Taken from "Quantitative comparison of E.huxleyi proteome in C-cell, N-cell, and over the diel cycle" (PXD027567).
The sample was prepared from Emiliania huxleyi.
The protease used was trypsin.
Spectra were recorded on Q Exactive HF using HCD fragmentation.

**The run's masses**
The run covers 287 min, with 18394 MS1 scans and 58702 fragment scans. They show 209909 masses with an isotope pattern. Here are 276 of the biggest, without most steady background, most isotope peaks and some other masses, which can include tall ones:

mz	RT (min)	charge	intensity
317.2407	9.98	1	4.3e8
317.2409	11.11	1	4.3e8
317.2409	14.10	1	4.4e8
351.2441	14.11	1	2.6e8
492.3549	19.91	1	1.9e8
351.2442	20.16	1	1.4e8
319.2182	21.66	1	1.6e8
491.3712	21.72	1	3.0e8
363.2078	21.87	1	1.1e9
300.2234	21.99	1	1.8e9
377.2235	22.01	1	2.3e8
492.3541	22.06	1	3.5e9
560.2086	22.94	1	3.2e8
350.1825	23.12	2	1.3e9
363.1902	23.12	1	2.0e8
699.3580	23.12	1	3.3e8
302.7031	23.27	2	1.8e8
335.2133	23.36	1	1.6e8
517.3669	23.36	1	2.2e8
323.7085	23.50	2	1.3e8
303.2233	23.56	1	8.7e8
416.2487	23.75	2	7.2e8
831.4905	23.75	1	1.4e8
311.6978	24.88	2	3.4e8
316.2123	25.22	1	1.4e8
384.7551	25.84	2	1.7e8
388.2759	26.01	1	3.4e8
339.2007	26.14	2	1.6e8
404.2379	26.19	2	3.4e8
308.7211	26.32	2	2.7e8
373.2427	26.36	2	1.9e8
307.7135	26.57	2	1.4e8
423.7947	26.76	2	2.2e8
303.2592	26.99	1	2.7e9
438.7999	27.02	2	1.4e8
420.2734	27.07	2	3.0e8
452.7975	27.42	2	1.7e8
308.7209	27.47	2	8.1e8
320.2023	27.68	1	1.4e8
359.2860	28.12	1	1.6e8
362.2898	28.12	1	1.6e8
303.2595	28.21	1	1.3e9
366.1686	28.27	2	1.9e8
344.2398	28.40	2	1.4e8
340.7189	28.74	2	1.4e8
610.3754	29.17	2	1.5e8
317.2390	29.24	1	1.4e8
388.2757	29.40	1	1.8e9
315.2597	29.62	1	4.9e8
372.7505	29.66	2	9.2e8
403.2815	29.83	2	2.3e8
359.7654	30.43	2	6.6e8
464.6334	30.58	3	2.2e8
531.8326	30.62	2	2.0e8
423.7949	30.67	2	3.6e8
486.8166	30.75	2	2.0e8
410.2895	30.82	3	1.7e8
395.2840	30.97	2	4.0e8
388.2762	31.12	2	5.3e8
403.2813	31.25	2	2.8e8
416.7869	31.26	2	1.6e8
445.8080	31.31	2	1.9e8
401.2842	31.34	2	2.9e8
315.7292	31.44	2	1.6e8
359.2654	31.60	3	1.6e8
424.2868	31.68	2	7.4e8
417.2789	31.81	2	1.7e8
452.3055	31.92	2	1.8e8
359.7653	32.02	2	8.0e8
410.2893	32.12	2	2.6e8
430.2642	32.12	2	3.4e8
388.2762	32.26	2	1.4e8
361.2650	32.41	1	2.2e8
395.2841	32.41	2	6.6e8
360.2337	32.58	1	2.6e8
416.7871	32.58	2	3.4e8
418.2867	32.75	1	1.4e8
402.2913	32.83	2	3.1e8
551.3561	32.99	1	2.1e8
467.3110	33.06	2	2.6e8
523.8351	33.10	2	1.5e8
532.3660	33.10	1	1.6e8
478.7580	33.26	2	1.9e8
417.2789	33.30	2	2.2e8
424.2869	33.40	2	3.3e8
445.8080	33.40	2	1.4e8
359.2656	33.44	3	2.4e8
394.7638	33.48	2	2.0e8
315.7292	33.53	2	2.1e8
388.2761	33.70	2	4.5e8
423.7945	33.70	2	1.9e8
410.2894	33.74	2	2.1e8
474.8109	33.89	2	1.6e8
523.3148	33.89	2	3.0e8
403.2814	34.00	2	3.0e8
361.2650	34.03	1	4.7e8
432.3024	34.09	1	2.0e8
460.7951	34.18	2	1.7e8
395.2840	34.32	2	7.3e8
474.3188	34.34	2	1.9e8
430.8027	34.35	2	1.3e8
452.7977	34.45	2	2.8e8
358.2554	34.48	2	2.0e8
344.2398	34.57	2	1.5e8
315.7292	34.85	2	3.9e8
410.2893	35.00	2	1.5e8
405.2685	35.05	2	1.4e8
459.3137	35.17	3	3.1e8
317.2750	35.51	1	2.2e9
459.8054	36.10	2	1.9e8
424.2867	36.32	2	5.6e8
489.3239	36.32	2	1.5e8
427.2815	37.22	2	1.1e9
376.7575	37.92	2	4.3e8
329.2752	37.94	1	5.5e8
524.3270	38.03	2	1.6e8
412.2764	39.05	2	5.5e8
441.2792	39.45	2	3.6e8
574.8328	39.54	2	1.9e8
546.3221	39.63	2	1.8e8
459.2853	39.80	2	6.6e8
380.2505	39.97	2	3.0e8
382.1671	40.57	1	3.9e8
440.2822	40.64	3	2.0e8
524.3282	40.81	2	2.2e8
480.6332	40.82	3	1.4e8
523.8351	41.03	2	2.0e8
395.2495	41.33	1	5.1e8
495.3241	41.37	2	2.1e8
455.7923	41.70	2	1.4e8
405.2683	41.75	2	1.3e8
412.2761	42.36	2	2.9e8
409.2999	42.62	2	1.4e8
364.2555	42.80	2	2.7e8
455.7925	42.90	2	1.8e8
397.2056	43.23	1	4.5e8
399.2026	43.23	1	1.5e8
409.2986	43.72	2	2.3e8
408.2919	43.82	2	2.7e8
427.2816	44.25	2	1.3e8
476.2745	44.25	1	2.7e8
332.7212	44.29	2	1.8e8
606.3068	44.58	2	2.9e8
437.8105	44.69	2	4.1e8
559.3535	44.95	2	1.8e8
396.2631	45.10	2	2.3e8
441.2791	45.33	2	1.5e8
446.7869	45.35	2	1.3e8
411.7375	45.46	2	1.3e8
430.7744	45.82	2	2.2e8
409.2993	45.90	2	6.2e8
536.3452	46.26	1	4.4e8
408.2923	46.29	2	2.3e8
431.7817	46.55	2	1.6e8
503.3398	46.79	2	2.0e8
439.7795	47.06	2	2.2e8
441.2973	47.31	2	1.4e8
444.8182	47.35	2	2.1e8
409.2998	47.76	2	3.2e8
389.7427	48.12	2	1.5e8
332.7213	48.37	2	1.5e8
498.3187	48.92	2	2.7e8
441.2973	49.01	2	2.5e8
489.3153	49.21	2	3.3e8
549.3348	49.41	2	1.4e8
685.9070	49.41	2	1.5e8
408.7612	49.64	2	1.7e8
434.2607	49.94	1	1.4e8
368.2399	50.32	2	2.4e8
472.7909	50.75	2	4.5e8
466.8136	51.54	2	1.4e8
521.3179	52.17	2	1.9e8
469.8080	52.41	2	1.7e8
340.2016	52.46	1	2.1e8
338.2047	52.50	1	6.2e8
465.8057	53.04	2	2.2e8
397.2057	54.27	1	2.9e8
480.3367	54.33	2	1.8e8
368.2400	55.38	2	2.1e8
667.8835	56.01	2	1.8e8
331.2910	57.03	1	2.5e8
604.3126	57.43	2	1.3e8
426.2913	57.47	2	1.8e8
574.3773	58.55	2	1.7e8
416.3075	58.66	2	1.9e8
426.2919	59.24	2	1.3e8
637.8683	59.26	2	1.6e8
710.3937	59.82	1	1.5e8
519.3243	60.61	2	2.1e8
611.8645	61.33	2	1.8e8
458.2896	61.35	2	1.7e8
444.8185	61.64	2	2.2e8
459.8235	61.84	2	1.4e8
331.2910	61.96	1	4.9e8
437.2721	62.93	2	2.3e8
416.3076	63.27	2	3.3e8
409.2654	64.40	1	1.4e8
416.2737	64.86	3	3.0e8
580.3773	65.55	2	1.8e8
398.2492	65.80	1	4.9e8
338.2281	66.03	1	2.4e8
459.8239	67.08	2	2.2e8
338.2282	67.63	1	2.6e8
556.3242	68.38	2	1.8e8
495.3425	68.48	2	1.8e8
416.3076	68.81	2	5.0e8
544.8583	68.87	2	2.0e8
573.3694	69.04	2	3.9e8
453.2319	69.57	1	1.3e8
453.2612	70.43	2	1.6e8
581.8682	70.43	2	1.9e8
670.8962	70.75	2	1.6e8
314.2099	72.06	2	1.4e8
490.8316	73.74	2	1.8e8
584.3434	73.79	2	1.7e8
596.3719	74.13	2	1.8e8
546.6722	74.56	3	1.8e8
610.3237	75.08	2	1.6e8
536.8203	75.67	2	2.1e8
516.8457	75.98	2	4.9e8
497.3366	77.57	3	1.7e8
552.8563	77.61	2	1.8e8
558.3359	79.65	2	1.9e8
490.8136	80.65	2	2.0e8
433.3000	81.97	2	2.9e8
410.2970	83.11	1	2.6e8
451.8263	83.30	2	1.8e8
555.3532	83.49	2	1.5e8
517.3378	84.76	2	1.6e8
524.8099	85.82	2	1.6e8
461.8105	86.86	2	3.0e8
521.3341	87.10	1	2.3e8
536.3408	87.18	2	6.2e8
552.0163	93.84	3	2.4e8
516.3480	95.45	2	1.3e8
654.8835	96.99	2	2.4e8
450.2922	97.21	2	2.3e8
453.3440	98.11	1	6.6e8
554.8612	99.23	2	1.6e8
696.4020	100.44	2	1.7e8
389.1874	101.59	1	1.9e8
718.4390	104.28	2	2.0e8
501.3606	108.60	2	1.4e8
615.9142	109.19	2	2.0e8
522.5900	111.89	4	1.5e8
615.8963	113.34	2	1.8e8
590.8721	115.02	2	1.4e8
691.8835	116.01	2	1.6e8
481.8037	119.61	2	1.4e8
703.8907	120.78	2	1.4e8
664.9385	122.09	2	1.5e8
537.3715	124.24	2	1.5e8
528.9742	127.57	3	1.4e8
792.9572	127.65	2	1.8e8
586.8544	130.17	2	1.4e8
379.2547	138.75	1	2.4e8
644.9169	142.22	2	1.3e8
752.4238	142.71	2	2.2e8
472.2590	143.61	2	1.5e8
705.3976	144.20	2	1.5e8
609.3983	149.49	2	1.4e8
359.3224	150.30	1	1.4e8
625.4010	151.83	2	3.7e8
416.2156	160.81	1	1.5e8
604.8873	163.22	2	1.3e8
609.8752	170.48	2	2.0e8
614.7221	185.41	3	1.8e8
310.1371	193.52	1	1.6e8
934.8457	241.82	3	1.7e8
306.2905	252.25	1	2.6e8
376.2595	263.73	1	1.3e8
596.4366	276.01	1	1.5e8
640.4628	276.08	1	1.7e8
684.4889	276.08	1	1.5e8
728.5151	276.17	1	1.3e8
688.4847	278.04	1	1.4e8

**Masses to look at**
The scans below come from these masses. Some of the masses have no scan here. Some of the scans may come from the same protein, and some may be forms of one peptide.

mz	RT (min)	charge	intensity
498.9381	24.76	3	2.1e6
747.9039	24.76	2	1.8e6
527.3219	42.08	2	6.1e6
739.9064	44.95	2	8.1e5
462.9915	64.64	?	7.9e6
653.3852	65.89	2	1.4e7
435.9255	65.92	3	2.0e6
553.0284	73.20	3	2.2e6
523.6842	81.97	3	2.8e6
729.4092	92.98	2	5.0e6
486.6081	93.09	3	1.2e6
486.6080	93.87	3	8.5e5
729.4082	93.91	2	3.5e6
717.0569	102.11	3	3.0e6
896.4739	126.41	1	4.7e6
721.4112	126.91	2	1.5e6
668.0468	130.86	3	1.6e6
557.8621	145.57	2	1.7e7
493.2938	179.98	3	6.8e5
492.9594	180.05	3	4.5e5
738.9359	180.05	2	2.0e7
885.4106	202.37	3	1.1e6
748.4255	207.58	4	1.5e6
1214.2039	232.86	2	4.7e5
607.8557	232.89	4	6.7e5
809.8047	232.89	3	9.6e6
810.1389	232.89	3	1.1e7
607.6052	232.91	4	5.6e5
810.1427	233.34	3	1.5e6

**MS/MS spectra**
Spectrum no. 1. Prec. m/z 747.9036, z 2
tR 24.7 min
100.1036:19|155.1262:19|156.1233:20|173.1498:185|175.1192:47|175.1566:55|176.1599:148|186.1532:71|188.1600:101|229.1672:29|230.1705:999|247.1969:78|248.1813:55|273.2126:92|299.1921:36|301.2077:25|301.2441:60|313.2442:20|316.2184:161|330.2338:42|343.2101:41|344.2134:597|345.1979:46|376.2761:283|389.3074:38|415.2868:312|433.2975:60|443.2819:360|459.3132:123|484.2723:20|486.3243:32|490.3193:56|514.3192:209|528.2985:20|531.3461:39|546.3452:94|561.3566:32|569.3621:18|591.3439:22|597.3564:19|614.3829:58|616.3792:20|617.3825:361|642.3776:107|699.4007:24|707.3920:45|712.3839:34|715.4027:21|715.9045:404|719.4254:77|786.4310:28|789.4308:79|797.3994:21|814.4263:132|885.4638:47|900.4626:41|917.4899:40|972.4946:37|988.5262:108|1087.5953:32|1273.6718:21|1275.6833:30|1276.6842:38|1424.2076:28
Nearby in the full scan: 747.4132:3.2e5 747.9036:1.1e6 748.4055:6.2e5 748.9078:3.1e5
Candidates, best first: {"[TMT6plex]-NVAQGDASM[Oxidation]K[TMT6plex]": "99%"}
Source protein: D-3-phosphoglycerate dehydrogenase (EHUX00137_LOCUS46396, A0A7S3U018)
Marked peaks:
y1 376.28
b1 344.21
b2 443.28
b3 514.32
b4 642.38
b5 699.40
b6 814.43
b7 885.46
b8 972.49
y2-CH4SO 459.31
y3-CH4SO 546.35
y4-CH4SO 617.38
y6-CH4SO 789.43
y7-CH4SO 917.49
y8-CH4SO 988.53
y9-CH4SO 1087.60
b6-NH3 797.40
a1 316.22
a2 415.29
a3 486.32
a4 614.38
a6 786.43
prec-CH4SO²⁺ 715.90
tag ion 230.17

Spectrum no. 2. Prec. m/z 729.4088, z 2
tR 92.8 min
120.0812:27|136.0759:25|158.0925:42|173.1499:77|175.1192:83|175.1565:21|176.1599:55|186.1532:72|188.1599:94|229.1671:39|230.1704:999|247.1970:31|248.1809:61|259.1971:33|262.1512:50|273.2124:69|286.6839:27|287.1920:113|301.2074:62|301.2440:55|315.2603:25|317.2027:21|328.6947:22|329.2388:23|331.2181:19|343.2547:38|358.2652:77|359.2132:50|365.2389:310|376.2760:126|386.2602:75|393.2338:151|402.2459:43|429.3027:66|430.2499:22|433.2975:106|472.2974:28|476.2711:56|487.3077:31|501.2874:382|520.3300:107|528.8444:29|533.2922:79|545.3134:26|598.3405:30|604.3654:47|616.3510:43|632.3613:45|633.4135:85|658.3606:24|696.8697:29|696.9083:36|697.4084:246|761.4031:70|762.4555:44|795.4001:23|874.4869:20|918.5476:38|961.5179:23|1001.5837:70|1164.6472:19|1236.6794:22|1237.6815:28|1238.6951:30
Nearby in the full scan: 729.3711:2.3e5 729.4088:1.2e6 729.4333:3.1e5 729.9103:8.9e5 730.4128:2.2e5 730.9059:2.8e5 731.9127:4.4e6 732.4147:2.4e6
Candidates, best first: {"[TMT6plex]-YM[Oxidation]GVELSGK[TMT6plex]": "99%"}
Source protein: D-3-phosphoglycerate dehydrogenase (EHUX00137_LOCUS46396, A0A7S3U018)
Marked peaks:
y1 376.28
y2 433.30
y3 520.33
y4 633.41
y5 762.46
y7 918.55
y8²⁺ 533.29
b1 393.23
y1-H2O 358.27
y8-CH4SO 1001.58
b2-CH4SO 476.27
b4-CH4SO 632.36
b5-CH4SO 761.40
b6-CH4SO 874.49
b7-CH4SO 961.52
a1 365.24
prec-CH4SO²⁺ 697.41
Imm-Y 136.08
tag ion 230.17

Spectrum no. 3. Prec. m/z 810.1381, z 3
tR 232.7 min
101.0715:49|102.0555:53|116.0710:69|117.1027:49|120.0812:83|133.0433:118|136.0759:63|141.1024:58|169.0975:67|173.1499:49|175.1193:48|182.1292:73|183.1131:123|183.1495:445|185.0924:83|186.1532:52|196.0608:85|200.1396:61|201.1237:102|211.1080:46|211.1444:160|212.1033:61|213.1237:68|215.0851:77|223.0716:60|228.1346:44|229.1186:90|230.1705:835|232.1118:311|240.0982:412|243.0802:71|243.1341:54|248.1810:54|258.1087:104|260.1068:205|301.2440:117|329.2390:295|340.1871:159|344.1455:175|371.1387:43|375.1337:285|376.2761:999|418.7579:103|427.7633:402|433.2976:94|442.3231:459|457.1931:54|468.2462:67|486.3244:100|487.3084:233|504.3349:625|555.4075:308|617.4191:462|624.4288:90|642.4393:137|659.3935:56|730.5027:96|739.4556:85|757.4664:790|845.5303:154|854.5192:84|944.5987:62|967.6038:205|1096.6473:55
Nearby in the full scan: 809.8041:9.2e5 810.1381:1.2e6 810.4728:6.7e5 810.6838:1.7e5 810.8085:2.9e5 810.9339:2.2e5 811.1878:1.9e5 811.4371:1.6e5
Candidates, best first: {"[TMT6plex]-VLISDPIEQVC[Carbamidomethyl]VDILQK[TMT6plex] at M+1": "99%"}
Source protein: D-3-phosphoglycerate dehydrogenase (EHUX00137_LOCUS46396, A0A7S3U018)
Marked peaks:
y1 376.28
y2 504.33
y3 617.42
y4 730.50
y5 845.53
y6 944.60
b1 329.24
b2 442.32
b3 555.41
b4 642.44
b5 757.47
b6 854.52
b7 967.60
b8 1096.65
y2-H2O 486.32
y2-NH3 487.31
b4-H2O 624.43
b5-H2O 739.46
a1 301.24
internal IS-H2O 183.11
internal PI-CO 183.15
internal QV-CO 200.14
internal IS 201.12
internal PI 211.14
internal QV 228.13
internal DI 229.12
internal VC[Carbamidomethyl]-CO 232.11
internal EQ-H2O 240.10
internal IE 243.13
internal EQ 258.11
internal VC[Carbamidomethyl] 260.11
internal PIE 340.19
internal C[Carbamidomethyl]VD 375.13
internal PIEQ 468.25
Imm-Q 101.07
Imm-E 102.06
Imm-C(cam) 133.04
tag ion 230.17

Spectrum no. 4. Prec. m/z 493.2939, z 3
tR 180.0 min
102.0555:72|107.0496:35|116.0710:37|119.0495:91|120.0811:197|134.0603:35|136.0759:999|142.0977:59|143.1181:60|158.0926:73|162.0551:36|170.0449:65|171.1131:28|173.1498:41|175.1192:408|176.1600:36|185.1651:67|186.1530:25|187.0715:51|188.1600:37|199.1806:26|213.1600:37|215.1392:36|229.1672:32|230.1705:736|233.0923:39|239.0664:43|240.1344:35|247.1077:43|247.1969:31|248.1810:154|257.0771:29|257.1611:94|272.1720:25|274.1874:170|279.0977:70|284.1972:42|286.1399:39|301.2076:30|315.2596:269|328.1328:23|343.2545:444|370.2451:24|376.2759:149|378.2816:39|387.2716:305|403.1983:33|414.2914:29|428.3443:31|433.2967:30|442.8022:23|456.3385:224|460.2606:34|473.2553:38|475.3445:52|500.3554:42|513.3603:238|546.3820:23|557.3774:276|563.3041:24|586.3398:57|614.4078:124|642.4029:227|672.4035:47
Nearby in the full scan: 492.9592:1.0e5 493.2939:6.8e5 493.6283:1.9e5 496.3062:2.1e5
Candidates, best first: {"[TMT6plex]-IIGEYDGLIVR at M+1": "99%"}
Source protein: D-3-phosphoglycerate dehydrogenase (EHUX00137_LOCUS46396, A0A7S3U018)
Marked peaks:
y1 175.12
y2 274.19
y3 387.27
y4 500.36
y5 557.38
y6 672.40
b1 343.25
b2 456.34
b3 513.36
b4 642.40
y1-NH3 158.09
y2-NH3 257.16
y3-NH3 370.25
a1 315.26
a2 428.34
a4 614.41
internal IG-CO 143.12
internal IG 171.11
internal IV-CO 185.17
internal GE 187.07
internal IV 213.16
internal YD 279.10
internal GLI 284.20
internal DGL 286.14
Imm-E 102.06
Imm-Y 136.08
tag ion 230.17

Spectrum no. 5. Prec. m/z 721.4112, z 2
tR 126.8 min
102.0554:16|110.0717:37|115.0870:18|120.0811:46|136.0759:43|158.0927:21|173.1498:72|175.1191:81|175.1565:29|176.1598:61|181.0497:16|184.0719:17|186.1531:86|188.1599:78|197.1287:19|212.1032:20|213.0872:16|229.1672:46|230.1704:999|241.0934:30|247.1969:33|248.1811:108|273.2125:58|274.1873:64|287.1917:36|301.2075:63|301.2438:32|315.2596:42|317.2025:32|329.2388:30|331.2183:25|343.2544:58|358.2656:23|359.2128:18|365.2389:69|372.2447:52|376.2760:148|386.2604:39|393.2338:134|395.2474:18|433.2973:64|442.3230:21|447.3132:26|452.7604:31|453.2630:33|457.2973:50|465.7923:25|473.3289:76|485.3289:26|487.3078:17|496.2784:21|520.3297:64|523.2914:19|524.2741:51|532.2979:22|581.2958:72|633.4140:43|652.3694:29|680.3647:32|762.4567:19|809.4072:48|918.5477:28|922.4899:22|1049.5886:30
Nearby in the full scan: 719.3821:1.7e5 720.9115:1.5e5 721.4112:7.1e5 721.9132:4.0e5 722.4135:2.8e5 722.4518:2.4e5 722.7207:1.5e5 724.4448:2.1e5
Relative to scan 2, the neutral mass is about 16.00 Da lighter. Recurring here: scan 2's b1, y1, y2, y3, y4, y5 and y7.
Candidates, best first: {"[TMT6plex]-YMGVELSGK[TMT6plex]": "99%"}
Source protein: D-3-phosphoglycerate dehydrogenase (EHUX00137_LOCUS46396, A0A7S3U018)
Marked peaks:
y1 376.28
y2 433.30
y3 520.33
y4 633.41
y5 762.46
y7 918.55
y8 1049.59
b1 393.23
b2 524.27
b3 581.30
b4 680.36
b5 809.41
b6 922.49
y1-H2O 358.27
a1 365.24
a2 496.28
a4 652.37
Imm-E 102.06
Imm-Y 136.08
tag ion 230.17

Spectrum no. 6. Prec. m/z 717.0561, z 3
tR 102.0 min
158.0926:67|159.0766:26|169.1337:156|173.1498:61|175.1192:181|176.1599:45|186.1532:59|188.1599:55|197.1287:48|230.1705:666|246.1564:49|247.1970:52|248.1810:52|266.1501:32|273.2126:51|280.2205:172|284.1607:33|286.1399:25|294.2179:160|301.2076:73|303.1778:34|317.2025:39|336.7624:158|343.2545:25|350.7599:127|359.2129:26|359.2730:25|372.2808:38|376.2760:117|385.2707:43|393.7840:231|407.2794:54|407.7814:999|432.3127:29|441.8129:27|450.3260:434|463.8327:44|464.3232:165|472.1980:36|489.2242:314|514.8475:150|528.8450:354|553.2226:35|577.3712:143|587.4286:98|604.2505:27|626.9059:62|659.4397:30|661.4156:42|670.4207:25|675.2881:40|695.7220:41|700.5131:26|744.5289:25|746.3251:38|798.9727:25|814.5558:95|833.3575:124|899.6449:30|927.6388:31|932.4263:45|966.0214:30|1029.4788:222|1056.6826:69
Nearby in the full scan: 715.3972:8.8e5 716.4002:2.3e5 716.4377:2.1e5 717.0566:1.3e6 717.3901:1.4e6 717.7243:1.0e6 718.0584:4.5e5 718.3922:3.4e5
Candidates, best first: {"[TMT6plex]-K[TMT6plex]LNIEPVSAADC[Carbamidomethyl]M[Oxidation]AR": "99%"}
Source protein: D-3-phosphoglycerate dehydrogenase (EHUX00137_LOCUS46396, A0A7S3U018)
Marked peaks:
y1 175.12
y2 246.16
y4 553.22
b1 587.43
b1²⁺ 294.22
b2 700.51
b2²⁺ 350.76
b3 814.56
b3²⁺ 407.78
b4 927.64
b4²⁺ 464.32
b5 1056.68
b5²⁺ 528.85
b6²⁺ 577.37
b7²⁺ 626.91
b8²⁺ 670.42
b11²⁺ 798.97
y1-NH3 158.09
y4-CH4SO 489.22
y5-CH4SO 604.25
y6-CH4SO 675.29
y7-CH4SO 746.33
y8-CH4SO 833.36
y9-CH4SO 932.43
y10-CH4SO 1029.48
b8-H2O²⁺ 661.42
a4 899.64
prec-CH4SO³⁺ 695.72
internal SA 159.08
internal PV-CO 169.13
internal PV 197.13
internal PVS-H2O 266.15
internal PVS 284.16
tag ion 230.17

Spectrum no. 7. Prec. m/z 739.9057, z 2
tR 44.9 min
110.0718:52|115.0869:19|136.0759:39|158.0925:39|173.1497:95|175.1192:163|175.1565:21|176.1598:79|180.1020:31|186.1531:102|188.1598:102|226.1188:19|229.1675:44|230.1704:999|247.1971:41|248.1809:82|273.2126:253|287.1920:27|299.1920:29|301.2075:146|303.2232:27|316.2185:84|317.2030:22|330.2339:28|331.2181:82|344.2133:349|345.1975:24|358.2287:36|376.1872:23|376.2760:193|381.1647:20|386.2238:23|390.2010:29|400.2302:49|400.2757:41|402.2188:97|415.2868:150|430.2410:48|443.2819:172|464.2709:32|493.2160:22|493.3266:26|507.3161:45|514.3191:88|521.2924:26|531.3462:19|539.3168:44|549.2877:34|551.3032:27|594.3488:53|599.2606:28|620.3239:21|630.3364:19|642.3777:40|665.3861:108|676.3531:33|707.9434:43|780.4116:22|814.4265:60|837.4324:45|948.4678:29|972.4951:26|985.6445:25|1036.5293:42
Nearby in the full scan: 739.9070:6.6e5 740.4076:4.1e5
Against scan 1, the neutral mass is about 16.00 Da lighter. The peaks in common include scan 1's b1, b2, b3, b4, b6, b8 and y1.
Candidates, best first: {"[TMT6plex]-NVAQGDASMK[TMT6plex]": "99%"}
Source protein: D-3-phosphoglycerate dehydrogenase (EHUX00137_LOCUS46396, A0A7S3U018)
Marked peaks:
y1 376.28
y2 507.32
y3 594.35
y4 665.39
y5 780.41
y6 837.43
y8 1036.53
b1 344.21
b2 443.28
b3 514.32
b4 642.38
b6 814.43
b8 972.50
y7-NH3 948.47
a1 316.22
a2 415.29
tag ion 230.17

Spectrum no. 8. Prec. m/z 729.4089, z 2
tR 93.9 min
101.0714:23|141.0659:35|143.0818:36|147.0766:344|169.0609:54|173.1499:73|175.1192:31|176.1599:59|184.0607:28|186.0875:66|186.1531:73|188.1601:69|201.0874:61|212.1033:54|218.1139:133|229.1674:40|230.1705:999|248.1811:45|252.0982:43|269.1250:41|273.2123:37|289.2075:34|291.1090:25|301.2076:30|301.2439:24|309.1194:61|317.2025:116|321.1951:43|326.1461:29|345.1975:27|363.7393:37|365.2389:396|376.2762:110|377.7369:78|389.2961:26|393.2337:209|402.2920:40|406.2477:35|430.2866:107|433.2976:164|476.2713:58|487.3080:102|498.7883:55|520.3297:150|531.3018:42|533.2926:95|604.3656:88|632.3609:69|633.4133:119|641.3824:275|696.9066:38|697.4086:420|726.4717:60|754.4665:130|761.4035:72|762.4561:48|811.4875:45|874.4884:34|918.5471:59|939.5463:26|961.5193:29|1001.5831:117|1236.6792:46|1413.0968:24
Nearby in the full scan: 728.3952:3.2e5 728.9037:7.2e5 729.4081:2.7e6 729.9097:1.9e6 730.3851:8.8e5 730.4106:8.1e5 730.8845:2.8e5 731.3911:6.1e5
The same precursor as scan 2. The peaks in common include scan 2's b1, y1, y2, y3, y4, y5, y7 and y8²⁺.
Candidates, best first: {"[TMT6plex]-YM[Oxidation]GVELSGK[TMT6plex]": "99%"}
Source protein: D-3-phosphoglycerate dehydrogenase (EHUX00137_LOCUS46396, A0A7S3U018)
Marked peaks:
y1 376.28
y2 433.30
y3 520.33
y4 633.41
y5 762.46
y7 918.55
y8²⁺ 533.29
b1 393.23
y8-CH4SO 1001.58
b2-CH4SO 476.27
b4-CH4SO 632.36
b5-CH4SO 761.40
b6-CH4SO 874.49
b7-CH4SO 961.52
a1 365.24
prec-CH4SO²⁺ 697.41
tag ion 230.17

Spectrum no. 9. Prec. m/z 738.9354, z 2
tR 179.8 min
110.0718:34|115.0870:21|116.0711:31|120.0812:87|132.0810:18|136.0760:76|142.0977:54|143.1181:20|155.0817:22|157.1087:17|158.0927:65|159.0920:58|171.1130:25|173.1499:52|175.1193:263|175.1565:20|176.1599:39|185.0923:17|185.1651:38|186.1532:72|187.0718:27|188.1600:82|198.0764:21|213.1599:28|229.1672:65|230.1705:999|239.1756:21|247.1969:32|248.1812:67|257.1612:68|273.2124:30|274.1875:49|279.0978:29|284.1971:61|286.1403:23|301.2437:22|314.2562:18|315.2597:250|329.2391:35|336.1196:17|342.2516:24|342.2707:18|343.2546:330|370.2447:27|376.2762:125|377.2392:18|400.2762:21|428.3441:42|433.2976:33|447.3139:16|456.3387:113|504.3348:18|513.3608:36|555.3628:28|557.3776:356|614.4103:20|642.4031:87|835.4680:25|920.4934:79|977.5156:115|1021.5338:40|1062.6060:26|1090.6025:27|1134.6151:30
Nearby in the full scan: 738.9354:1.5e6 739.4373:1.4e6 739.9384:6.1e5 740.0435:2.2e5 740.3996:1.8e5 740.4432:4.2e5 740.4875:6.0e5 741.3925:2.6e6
Candidates, best first: {"[TMT6plex]-IIGEYDGLIVR": "99%"}
Source protein: D-3-phosphoglycerate dehydrogenase (EHUX00137_LOCUS46396, A0A7S3U018)
Marked peaks:
y1 175.12
y2 274.19
y5 557.38
y7 835.47
y9 1021.53
y10 1134.62
b1 343.25
b2 456.34
b3 513.36
b4 642.40
b6 920.49
b7 977.52
b8 1090.60
y1-H2O 157.11
y1-NH3 158.09
y2-NH3 257.16
y3-NH3 370.24
a1 315.26
a2 428.34
a4 614.41
a8 1062.61
internal IG-CO 143.12
internal IG 171.11
internal IV-CO 185.17
internal GE 187.07
internal IV 213.16
internal YD 279.10
internal GLI 284.20
internal DGL 286.14
internal YDG 336.12
Imm-Y 136.08
tag ion 230.17

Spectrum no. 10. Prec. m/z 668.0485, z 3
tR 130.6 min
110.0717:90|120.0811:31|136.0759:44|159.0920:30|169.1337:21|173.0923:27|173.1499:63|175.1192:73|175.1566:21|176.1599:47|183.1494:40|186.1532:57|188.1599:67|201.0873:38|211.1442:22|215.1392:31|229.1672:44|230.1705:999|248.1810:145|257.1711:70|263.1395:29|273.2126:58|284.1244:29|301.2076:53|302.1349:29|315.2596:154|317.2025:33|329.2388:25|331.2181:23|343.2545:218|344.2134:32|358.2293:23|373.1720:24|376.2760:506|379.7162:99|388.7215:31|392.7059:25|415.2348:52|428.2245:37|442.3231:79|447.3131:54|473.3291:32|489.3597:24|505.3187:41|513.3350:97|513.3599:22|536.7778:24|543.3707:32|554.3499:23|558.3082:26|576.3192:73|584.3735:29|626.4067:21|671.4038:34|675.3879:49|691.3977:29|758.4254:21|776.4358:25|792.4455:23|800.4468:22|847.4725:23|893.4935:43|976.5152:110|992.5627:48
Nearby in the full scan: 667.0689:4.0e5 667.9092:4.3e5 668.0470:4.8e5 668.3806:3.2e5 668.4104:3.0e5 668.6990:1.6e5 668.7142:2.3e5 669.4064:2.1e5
Candidates, best first: {"[TMT6plex]-SGTTVTAEIIESAHK[TMT6plex]": "99%"}
Source protein: D-3-phosphoglycerate dehydrogenase (EHUX00137_LOCUS46396, A0A7S3U018)
Marked peaks:
y1 376.28
y2 513.34
y2²⁺ 257.17
y3 584.37
y4 671.40
y5 800.45
b1 317.20
b4 576.32
b5 675.39
b6 776.44
b7 847.47
b8 976.52
b4-H2O 558.31
b6-H2O 758.43
internal TAE-H2O 284.12
internal TAE 302.13
Imm-H 110.07
tag ion 230.17

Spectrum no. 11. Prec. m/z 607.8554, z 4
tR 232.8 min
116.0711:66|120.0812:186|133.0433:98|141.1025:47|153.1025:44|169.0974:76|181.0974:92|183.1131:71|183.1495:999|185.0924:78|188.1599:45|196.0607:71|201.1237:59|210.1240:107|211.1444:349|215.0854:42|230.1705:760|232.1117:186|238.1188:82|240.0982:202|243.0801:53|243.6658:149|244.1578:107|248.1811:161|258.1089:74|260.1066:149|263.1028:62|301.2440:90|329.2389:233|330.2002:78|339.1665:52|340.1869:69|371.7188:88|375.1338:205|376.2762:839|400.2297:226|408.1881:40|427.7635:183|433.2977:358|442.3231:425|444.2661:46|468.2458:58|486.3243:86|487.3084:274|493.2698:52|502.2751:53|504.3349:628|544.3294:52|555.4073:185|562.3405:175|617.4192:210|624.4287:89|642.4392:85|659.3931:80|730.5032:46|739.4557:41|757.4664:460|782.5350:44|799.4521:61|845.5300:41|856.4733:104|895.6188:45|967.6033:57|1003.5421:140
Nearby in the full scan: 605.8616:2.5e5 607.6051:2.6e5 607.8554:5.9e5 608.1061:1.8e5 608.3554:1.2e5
Candidates, best first: {"[TMT6plex]-VLISDPIEQVC[Carbamidomethyl]VDILQK[TMT6plex] at M+1": "99%"}
Source protein: D-3-phosphoglycerate dehydrogenase (EHUX00137_LOCUS46396, A0A7S3U018)
Marked peaks:
y1 376.28
y2 504.33
y3 617.42
y4 730.50
y5 845.53
b1 329.24
b2 442.32
b3 555.41
b4 642.44
b5 757.47
b7 967.60
y2-H2O 486.32
y2-NH3 487.31
y2-NH3²⁺ 244.16
b4-H2O 624.43
b5-H2O 739.46
a1 301.24
internal PIE 340.19
internal C[Carbamidomethyl]VD 375.13
internal PIEQ 468.25
Imm-C(cam) 133.04
tag ion 230.17

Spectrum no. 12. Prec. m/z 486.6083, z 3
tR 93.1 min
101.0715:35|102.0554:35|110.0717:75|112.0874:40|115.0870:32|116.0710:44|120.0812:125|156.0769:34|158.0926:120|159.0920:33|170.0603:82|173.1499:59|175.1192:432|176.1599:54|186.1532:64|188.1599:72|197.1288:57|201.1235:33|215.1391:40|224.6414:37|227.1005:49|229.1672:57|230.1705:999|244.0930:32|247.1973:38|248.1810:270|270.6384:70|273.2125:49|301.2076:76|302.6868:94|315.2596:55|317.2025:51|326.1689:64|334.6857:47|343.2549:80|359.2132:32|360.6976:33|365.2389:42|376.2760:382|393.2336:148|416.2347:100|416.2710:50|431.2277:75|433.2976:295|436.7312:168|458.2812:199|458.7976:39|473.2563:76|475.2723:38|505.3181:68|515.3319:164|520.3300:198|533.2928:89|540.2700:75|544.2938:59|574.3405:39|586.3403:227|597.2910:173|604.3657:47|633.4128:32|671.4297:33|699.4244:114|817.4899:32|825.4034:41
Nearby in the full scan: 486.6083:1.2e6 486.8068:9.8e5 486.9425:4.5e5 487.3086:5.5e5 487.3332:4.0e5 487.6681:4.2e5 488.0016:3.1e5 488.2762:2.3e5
The same neutral mass as scan 2, at another charge and at about the same time. Recurring here: scan 2's b1, y1, y2, y3, y4 and y8²⁺.
Candidates, best first: {"[TMT6plex]-YM[Oxidation]GVELSGK[TMT6plex]": "99%"}
Source protein: D-3-phosphoglycerate dehydrogenase (EHUX00137_LOCUS46396, A0A7S3U018)
Marked peaks:
y1 376.28
y2 433.30
y3 520.33
y4 633.41
y8²⁺ 533.29
b1 393.23
b2 540.27
b3 597.29
b5 825.40
y2-NH3 416.27
a1 365.24
Imm-E 102.06
tag ion 230.17

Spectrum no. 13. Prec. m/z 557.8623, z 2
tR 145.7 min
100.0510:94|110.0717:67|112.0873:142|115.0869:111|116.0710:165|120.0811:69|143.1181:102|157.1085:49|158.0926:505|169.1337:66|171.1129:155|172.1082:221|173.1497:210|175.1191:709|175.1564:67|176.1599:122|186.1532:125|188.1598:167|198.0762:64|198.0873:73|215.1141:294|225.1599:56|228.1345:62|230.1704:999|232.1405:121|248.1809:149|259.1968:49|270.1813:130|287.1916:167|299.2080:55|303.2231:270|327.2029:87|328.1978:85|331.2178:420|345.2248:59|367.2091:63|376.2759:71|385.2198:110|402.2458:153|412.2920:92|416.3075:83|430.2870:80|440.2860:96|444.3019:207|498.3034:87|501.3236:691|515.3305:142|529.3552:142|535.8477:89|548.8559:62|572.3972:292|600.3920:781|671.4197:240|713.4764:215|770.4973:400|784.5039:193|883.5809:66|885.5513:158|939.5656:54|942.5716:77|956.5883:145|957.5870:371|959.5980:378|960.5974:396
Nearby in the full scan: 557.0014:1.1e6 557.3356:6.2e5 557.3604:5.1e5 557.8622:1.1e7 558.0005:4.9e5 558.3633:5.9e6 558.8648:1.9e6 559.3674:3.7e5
Candidates, best first: {"[TMT6plex]-TLGVLGLGR": "99%"}
Source protein: D-3-phosphoglycerate dehydrogenase (EHUX00137_LOCUS46396, A0A7S3U018)
Marked peaks:
y1 175.12
y2 232.14
y3 345.22
y4 402.25
y5 515.33
y7 671.42
y8 784.50
b1 331.22
b2 444.30
b3 501.32
b4 600.39
b5 713.48
b6 770.50
b7 883.58
y1-H2O 157.11
y1-NH3 158.09
y2-NH3 215.11
y3-NH3 328.20
y4-NH3 385.22
y5-NH3 498.30
a1 303.22
a2 416.31
a4 572.40
prec-H2O²⁺ 548.86
internal LG-CO 143.12
internal LG 171.11
internal GLG 228.13
internal LGV 270.18
internal GVLG 327.20
Imm-R-NH3 112.09
tag ion 230.17

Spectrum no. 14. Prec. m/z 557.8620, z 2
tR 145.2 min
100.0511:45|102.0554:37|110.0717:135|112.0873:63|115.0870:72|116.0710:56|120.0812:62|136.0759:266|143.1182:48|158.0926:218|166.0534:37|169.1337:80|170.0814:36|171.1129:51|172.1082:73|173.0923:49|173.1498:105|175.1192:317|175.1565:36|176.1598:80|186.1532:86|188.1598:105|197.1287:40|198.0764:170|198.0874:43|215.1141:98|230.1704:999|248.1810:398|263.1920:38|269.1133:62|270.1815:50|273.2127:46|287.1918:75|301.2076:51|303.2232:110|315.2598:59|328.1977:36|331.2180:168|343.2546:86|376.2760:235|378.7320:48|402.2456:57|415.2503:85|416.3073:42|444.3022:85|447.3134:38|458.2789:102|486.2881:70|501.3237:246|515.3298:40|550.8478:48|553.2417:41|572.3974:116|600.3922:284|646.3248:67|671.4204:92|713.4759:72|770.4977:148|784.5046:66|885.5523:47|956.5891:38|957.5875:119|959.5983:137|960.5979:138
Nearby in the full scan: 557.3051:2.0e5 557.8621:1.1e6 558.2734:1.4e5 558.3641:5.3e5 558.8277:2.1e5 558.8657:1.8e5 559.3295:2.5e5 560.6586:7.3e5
Same precursor as scan 13. The peaks in common include scan 13's b4, b5, b6, y1, y4, y5, y7 and y8.
Candidates, best first: {"[TMT6plex]-TLGVLGLGR": "99%"}
Source protein: D-3-phosphoglycerate dehydrogenase (EHUX00137_LOCUS46396, A0A7S3U018)
Marked peaks:
y1 175.12
y4 402.25
y5 515.33
y7 671.42
y8 784.50
b1 331.22
b2 444.30
b3 501.32
b4 600.39
b5 713.48
b6 770.50
y1-NH3 158.09
y2-NH3 215.11
y3-NH3 328.20
a1 303.22
a2 416.31
a4 572.40
internal LGV 270.18
Imm-R-NH3 112.09
tag ion 230.17

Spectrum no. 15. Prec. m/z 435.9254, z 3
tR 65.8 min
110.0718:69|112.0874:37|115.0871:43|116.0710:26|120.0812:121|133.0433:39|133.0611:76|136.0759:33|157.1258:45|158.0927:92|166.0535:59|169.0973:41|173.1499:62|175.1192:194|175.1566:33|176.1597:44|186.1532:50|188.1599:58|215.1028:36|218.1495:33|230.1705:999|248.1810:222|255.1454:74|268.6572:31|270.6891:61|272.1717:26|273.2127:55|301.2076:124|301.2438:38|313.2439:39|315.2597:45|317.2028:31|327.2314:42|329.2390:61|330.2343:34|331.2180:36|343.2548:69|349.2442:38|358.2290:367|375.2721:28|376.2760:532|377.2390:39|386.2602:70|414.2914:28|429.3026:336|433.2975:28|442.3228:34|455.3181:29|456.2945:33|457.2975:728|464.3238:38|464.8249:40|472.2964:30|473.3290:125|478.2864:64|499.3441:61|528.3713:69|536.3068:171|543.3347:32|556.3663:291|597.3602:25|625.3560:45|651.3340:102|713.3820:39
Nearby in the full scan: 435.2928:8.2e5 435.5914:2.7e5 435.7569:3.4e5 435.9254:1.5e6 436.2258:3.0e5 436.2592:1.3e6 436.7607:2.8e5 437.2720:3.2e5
Candidates, best first: {"[TMT6plex]-AGVVVDC[Carbamidomethyl]K[TMT6plex]": "99%"}
Source protein: D-3-phosphoglycerate dehydrogenase (EHUX00137_LOCUS46396, A0A7S3U018)
Marked peaks:
y1 376.28
y2 536.31
y2²⁺ 268.66
y3 651.33
b1 301.21
b2 358.23
b3 457.30
b4 556.37
a1 273.21
a2 330.23
a3 429.30
a4 528.37
internal VD 215.10
Imm-C(cam) 133.04
tag ion 230.17

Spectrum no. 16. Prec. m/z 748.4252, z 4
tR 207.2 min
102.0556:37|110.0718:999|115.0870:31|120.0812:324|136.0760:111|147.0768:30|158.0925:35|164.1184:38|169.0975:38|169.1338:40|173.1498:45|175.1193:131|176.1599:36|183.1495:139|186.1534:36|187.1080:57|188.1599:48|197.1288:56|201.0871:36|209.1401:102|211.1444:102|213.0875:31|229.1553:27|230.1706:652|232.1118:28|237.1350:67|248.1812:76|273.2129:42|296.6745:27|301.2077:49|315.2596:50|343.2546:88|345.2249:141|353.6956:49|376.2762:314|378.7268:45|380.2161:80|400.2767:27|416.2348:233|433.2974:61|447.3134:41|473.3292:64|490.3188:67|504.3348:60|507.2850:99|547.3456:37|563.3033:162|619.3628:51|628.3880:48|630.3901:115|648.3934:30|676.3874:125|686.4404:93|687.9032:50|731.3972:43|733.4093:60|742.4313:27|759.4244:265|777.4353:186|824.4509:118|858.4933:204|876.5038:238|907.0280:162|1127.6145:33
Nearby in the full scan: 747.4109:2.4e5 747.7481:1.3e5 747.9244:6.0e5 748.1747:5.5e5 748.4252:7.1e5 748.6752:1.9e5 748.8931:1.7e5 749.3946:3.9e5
Candidates, best first: {"[TMT6plex]-ADFLTVHVPLLDDTK[TMT6plex]DM[Oxidation]INK[TMT6plex] at M+2": "90%"}
Source protein: D-3-phosphoglycerate dehydrogenase (EHUX00137_LOCUS46396, A0A7S3U018)
Marked peaks:
y1 376.28
y2 490.32
y18³⁺ 858.49
b1 301.21
b2 416.23
b3 563.30
b4 676.39
b5 777.44
b6 876.50
b7²⁺ 507.29
y4-CH4SO 686.44
y4-NH3 733.41
b5-H2O 759.42
b13-H2O²⁺ 824.45
a1 273.21
a4 648.39
internal VP-CO 169.13
internal PL-CO 183.15
internal VP 197.13
internal VH-CO 209.14
internal PL 211.14
internal VH 237.14
Imm-H 110.07
Imm-F 120.08
tag ion 230.17

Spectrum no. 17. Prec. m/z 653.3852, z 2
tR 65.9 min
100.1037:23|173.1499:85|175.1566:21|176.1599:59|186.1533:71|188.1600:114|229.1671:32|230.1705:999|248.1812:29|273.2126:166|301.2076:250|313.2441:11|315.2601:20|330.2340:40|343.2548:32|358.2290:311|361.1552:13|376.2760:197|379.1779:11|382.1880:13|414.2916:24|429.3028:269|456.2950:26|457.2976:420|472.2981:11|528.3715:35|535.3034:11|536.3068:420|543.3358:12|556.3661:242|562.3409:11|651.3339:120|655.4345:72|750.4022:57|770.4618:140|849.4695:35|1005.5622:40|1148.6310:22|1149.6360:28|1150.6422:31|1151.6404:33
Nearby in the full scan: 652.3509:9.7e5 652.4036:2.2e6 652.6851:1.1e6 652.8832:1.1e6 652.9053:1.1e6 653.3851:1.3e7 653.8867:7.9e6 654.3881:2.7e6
The same neutral mass as scan 15, in a different charge state and at about the same time. Shared peaks include that scan's b1, b2, b3, b4, y1, y2 and y3.
Candidates, best first: {"[TMT6plex]-AGVVVDC[Carbamidomethyl]K[TMT6plex]": "99%"}
Source protein: D-3-phosphoglycerate dehydrogenase (EHUX00137_LOCUS46396, A0A7S3U018)
Marked peaks:
y1 376.28
y2 536.31
y3 651.33
y4 750.40
y5 849.47
y7 1005.56
b1 301.21
b2 358.23
b3 457.30
b4 556.37
b5 655.43
b6 770.46
a1 273.21
a2 330.23
a3 429.30
a4 528.37
tag ion 230.17

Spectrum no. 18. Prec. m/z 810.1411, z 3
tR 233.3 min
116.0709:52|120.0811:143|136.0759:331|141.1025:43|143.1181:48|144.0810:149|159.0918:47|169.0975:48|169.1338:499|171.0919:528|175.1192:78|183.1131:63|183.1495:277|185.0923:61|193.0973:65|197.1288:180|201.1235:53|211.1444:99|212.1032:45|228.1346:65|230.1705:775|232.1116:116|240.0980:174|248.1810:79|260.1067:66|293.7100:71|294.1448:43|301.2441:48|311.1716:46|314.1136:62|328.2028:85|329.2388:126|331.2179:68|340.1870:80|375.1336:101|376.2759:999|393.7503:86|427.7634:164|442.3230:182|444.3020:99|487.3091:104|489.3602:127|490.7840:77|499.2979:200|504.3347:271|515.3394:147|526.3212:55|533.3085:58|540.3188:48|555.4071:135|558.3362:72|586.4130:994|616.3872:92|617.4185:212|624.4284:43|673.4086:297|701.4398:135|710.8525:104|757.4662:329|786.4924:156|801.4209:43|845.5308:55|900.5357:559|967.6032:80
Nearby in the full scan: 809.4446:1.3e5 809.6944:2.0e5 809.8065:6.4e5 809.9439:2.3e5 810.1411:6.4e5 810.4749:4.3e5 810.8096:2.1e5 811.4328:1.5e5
Candidates, best first: {"[TMT6plex]-VLISDPIEQVC[Carbamidomethyl]VDILQK[TMT6plex] at M+1": "99%"}
Source protein: D-3-phosphoglycerate dehydrogenase (EHUX00137_LOCUS46396, A0A7S3U018)
Marked peaks:
y1 376.28
y2 504.33
y3 617.42
y5 845.53
b1 329.24
b2 442.32
b3 555.41
b5 757.47
b7 967.60
y2-NH3 487.31
b4-H2O 624.43
a1 301.24
internal PIE 340.19
internal C[Carbamidomethyl]VD 375.13
tag ion 230.17

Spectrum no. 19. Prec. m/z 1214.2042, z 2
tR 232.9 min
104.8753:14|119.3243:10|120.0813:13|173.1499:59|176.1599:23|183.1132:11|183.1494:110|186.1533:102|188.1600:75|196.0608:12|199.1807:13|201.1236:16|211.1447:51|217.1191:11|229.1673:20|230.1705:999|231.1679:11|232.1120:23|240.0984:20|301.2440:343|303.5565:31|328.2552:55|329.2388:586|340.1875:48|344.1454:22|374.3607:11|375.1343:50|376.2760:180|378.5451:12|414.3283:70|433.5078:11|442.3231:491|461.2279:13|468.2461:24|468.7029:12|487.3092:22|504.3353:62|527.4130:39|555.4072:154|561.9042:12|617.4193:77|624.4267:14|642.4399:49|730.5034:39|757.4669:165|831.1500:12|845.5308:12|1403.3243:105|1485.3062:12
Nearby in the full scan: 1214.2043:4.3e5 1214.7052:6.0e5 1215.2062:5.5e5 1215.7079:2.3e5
Candidates, best first: {"[TMT6plex]-VLISDPIEQVC[Carbamidomethyl]VDILQK[TMT6plex]": "99%"}
Source protein: D-3-phosphoglycerate dehydrogenase (EHUX00137_LOCUS46396, A0A7S3U018)
Marked peaks:
y1 376.28
y2 504.34
y3 617.42
y4 730.50
y5 845.53
b1 329.24
b2 442.32
b3 555.41
b4 642.44
b5 757.47
y2-NH3 487.31
b4-H2O 624.43
a1 301.24
a2 414.33
a3 527.41
internal IS-H2O 183.11
internal PI-CO 183.15
internal IS 201.12
internal PI 211.14
internal PIE 340.19
internal C[Carbamidomethyl]VD 375.13
internal PIEQ 468.25
tag ion 230.17

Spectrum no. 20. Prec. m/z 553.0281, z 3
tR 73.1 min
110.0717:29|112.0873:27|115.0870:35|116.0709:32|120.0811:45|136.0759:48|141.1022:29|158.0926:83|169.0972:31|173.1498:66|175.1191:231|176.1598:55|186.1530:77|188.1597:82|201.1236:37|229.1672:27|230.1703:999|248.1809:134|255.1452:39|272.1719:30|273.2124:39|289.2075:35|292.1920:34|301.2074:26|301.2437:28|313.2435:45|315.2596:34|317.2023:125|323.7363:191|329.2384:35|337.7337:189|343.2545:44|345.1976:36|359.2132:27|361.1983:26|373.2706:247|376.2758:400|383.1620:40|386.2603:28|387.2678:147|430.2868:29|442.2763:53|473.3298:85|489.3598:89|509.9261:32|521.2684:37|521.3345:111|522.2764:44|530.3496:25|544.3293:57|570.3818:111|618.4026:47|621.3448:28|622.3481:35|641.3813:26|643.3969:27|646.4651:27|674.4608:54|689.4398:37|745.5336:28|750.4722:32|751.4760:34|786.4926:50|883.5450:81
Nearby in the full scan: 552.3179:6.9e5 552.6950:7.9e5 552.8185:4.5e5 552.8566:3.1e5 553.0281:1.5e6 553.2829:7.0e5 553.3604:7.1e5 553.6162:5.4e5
Candidates, best first: {"[TMT6plex]-SK[TMT6plex]VPPAELK[TMT6plex] at M+1": "99%"}
Source protein: D-3-phosphoglycerate dehydrogenase (EHUX00137_LOCUS46396, A0A7S3U018)
Marked peaks:
y1 376.28
y2 489.36
y3 618.40
y4 689.44
y5 786.49
y6 883.55
y6²⁺ 442.28
b1 317.20
b2 674.46
b2²⁺ 337.73
b3²⁺ 387.27
a1 289.21
a2 646.47
a3 745.53
tag ion 230.17

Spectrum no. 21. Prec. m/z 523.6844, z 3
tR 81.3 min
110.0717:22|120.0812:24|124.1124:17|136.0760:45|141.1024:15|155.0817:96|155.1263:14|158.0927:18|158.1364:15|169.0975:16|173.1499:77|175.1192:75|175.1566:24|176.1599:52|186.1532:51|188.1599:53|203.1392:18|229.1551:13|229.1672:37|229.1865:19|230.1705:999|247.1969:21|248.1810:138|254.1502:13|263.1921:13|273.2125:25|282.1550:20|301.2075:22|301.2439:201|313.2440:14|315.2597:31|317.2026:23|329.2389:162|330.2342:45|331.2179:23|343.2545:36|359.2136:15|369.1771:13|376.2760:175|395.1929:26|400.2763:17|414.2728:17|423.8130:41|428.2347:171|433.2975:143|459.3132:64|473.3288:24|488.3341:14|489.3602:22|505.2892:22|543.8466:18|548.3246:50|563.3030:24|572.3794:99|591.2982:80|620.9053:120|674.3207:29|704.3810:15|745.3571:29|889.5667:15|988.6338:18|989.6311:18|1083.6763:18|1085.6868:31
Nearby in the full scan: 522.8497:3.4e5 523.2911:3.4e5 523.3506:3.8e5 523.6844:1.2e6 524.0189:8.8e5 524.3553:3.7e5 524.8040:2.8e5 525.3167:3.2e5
Candidates, best first: {"[TMT6plex]-VPPAELK[TMT6plex]K[TMT6plex]": "80%"}
Source protein: D-3-phosphoglycerate dehydrogenase (EHUX00137_LOCUS46396, A0A7S3U018), if the peptide is right
Marked peaks:
y1 376.28
y3²⁺ 423.81
y4²⁺ 488.33
y6²⁺ 572.38
y7²⁺ 620.91
y7³⁺ 414.27
b1 329.24
a1 301.24
internal PPAE 395.19
tag ion 230.17

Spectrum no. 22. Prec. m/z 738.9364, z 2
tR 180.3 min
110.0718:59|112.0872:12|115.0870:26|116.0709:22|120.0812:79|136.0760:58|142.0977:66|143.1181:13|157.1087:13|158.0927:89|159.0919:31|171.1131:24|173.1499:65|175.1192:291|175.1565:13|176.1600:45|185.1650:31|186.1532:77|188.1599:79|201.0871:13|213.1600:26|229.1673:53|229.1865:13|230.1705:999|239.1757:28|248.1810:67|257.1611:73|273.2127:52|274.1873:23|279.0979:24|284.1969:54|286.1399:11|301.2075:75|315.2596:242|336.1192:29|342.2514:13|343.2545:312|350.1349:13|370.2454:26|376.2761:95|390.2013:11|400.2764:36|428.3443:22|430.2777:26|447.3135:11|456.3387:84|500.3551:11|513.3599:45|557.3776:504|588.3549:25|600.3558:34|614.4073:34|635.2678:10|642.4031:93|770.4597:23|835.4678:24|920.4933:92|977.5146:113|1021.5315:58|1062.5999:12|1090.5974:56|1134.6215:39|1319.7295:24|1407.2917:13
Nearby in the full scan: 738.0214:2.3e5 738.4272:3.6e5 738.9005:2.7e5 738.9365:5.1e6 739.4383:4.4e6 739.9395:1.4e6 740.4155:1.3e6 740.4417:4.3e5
Same precursor as scan 9. Shared peaks include scan 9's b7, b8, y1, y2, y5, y7, y9 and y10.
Candidates, best first: {"[TMT6plex]-IIGEYDGLIVR": "99%"}
Source protein: D-3-phosphoglycerate dehydrogenase (EHUX00137_LOCUS46396, A0A7S3U018)
Marked peaks:
y1 175.12
y2 274.19
y4 500.36
y5 557.38
y7 835.47
y9 1021.53
y10 1134.62
b1 343.25
b2 456.34
b3 513.36
b4 642.40
b6 920.49
b7 977.51
b8 1090.60
y1-H2O 157.11
y1-NH3 158.09
y2-NH3 257.16
y3-NH3 370.25
a1 315.26
a2 428.34
a4 614.41
a8 1062.60
internal IG-CO 143.12
internal IG 171.11
internal IV-CO 185.17
internal IV 213.16
internal YD 279.10
internal GLI 284.20
internal DGL 286.14
internal YDG 336.12
internal GEY 350.13
Imm-R-NH3 112.09
Imm-Y 136.08
tag ion 230.17

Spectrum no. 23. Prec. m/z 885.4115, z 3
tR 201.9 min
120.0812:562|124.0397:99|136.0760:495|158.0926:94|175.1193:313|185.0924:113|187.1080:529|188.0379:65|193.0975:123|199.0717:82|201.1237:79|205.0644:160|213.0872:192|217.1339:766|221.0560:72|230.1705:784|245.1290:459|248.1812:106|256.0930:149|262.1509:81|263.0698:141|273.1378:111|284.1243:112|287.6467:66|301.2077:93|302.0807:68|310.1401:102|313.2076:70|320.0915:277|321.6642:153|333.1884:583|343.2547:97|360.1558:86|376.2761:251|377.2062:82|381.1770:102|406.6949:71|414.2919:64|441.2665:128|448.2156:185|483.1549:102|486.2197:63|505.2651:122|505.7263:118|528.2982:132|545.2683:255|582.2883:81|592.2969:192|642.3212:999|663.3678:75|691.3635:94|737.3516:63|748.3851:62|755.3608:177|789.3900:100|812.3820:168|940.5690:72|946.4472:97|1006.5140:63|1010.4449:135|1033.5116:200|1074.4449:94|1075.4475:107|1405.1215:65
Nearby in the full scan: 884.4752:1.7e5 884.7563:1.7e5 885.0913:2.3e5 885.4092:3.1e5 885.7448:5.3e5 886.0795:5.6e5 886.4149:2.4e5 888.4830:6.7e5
Candidates, best first: {"[TMT6plex]-M[Oxidation]QSYGM[Oxidation]DVIGYDPFFPPDASR": "99%"}
Source protein: D-3-phosphoglycerate dehydrogenase (EHUX00137_LOCUS46396, A0A7S3U018)
Marked peaks:
y1 175.12
y2 262.15
y3 333.19
y4 448.22
y5 545.27
y5²⁺ 273.14
y6 642.32
y6²⁺ 321.66
y7 789.39
y9 1033.51
b1 377.21
b2 505.27
b3 592.30
b4 755.36
b5 812.38
b7 1074.44
y1-NH3 158.09
b2-CH4SO 441.27
b3-CH4SO 528.30
b4-CH4SO 691.36
b4-H2O 737.35
b5-CH4SO 748.39
b7-CH4SO 1010.44
internal DP-CO 185.09
internal GM[Oxidation] 205.06
internal DP 213.09
internal PF-CO 217.13
internal PF 245.13
internal M[Oxidation]D 263.07
internal PDA 284.12
internal PPD 310.14
internal GM[Oxidation]D 320.09
internal DPF 360.16
internal PPDA 381.18
internal YGM[Oxidation]D 483.15
Imm-F 120.08
Imm-Y 136.08
tag ion 230.17
b7 isotope 1075.45

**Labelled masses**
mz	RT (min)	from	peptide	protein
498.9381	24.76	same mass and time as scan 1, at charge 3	[TMT6plex]-NVAQGDASM[Oxidation]K[TMT6plex]	D-3-phosphoglycerate dehydrogenase (A0A7S3U018)
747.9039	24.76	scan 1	[TMT6plex]-NVAQGDASM[Oxidation]K[TMT6plex]	D-3-phosphoglycerate dehydrogenase (A0A7S3U018)
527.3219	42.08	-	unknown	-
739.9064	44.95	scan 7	[TMT6plex]-NVAQGDASMK[TMT6plex]	D-3-phosphoglycerate dehydrogenase (A0A7S3U018)
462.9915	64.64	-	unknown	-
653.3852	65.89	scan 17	[TMT6plex]-AGVVVDC[Carbamidomethyl]K[TMT6plex]	D-3-phosphoglycerate dehydrogenase (A0A7S3U018)
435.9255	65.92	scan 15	[TMT6plex]-AGVVVDC[Carbamidomethyl]K[TMT6plex]	D-3-phosphoglycerate dehydrogenase (A0A7S3U018)
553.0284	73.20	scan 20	[TMT6plex]-SK[TMT6plex]VPPAELK[TMT6plex] at M+1	D-3-phosphoglycerate dehydrogenase (A0A7S3U018)
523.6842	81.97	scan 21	[TMT6plex]-VPPAELK[TMT6plex]K[TMT6plex] (uncertain)	D-3-phosphoglycerate dehydrogenase (A0A7S3U018), if the peptide is right
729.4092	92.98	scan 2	[TMT6plex]-YM[Oxidation]GVELSGK[TMT6plex]	D-3-phosphoglycerate dehydrogenase (A0A7S3U018)
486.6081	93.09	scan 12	[TMT6plex]-YM[Oxidation]GVELSGK[TMT6plex]	D-3-phosphoglycerate dehydrogenase (A0A7S3U018)
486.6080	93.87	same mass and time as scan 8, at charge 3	[TMT6plex]-YM[Oxidation]GVELSGK[TMT6plex]	D-3-phosphoglycerate dehydrogenase (A0A7S3U018)
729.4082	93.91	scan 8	[TMT6plex]-YM[Oxidation]GVELSGK[TMT6plex]	D-3-phosphoglycerate dehydrogenase (A0A7S3U018)
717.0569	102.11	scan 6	[TMT6plex]-K[TMT6plex]LNIEPVSAADC[Carbamidomethyl]M[Oxidation]AR	D-3-phosphoglycerate dehydrogenase (A0A7S3U018)
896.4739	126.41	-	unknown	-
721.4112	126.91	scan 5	[TMT6plex]-YMGVELSGK[TMT6plex]	D-3-phosphoglycerate dehydrogenase (A0A7S3U018)
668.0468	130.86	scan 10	[TMT6plex]-SGTTVTAEIIESAHK[TMT6plex]	D-3-phosphoglycerate dehydrogenase (A0A7S3U018)
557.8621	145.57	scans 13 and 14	[TMT6plex]-TLGVLGLGR	D-3-phosphoglycerate dehydrogenase (A0A7S3U018)
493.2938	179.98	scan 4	[TMT6plex]-IIGEYDGLIVR at M+1	D-3-phosphoglycerate dehydrogenase (A0A7S3U018)
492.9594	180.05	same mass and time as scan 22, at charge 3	[TMT6plex]-IIGEYDGLIVR	D-3-phosphoglycerate dehydrogenase (A0A7S3U018)
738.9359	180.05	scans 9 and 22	[TMT6plex]-IIGEYDGLIVR	D-3-phosphoglycerate dehydrogenase (A0A7S3U018)
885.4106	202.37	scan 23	[TMT6plex]-M[Oxidation]QSYGM[Oxidation]DVIGYDPFFPPDASR	D-3-phosphoglycerate dehydrogenase (A0A7S3U018)
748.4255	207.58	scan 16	[TMT6plex]-ADFLTVHVPLLDDTK[TMT6plex]DM[Oxidation]INK[TMT6plex] at M+2	D-3-phosphoglycerate dehydrogenase (A0A7S3U018)
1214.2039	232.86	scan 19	[TMT6plex]-VLISDPIEQVC[Carbamidomethyl]VDILQK[TMT6plex]	D-3-phosphoglycerate dehydrogenase (A0A7S3U018)
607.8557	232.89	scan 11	[TMT6plex]-VLISDPIEQVC[Carbamidomethyl]VDILQK[TMT6plex] at M+1	D-3-phosphoglycerate dehydrogenase (A0A7S3U018)
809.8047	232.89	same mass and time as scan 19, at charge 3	[TMT6plex]-VLISDPIEQVC[Carbamidomethyl]VDILQK[TMT6plex]	D-3-phosphoglycerate dehydrogenase (A0A7S3U018)
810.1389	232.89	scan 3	[TMT6plex]-VLISDPIEQVC[Carbamidomethyl]VDILQK[TMT6plex] at M+1	D-3-phosphoglycerate dehydrogenase (A0A7S3U018)
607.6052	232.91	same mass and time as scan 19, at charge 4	[TMT6plex]-VLISDPIEQVC[Carbamidomethyl]VDILQK[TMT6plex]	D-3-phosphoglycerate dehydrogenase (A0A7S3U018)
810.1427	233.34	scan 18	[TMT6plex]-VLISDPIEQVC[Carbamidomethyl]VDILQK[TMT6plex] at M+1	D-3-phosphoglycerate dehydrogenase (A0A7S3U018)

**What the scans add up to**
- Scans 1, 2, 3, 4, 5, 6, 7, 8, 9, 10, 11, 12, 13, 14, 15, 16, 17, 18, 19, 20, 22 and 23: 11 peptides of D-3-phosphoglycerate dehydrogenase (EHUX00137_LOCUS46396, A0A7S3U018). These scans cover residues 51-84, 86-111, 162-171, 180-197 and 206-261 of its 578 residues. Scan 21 may belong here too.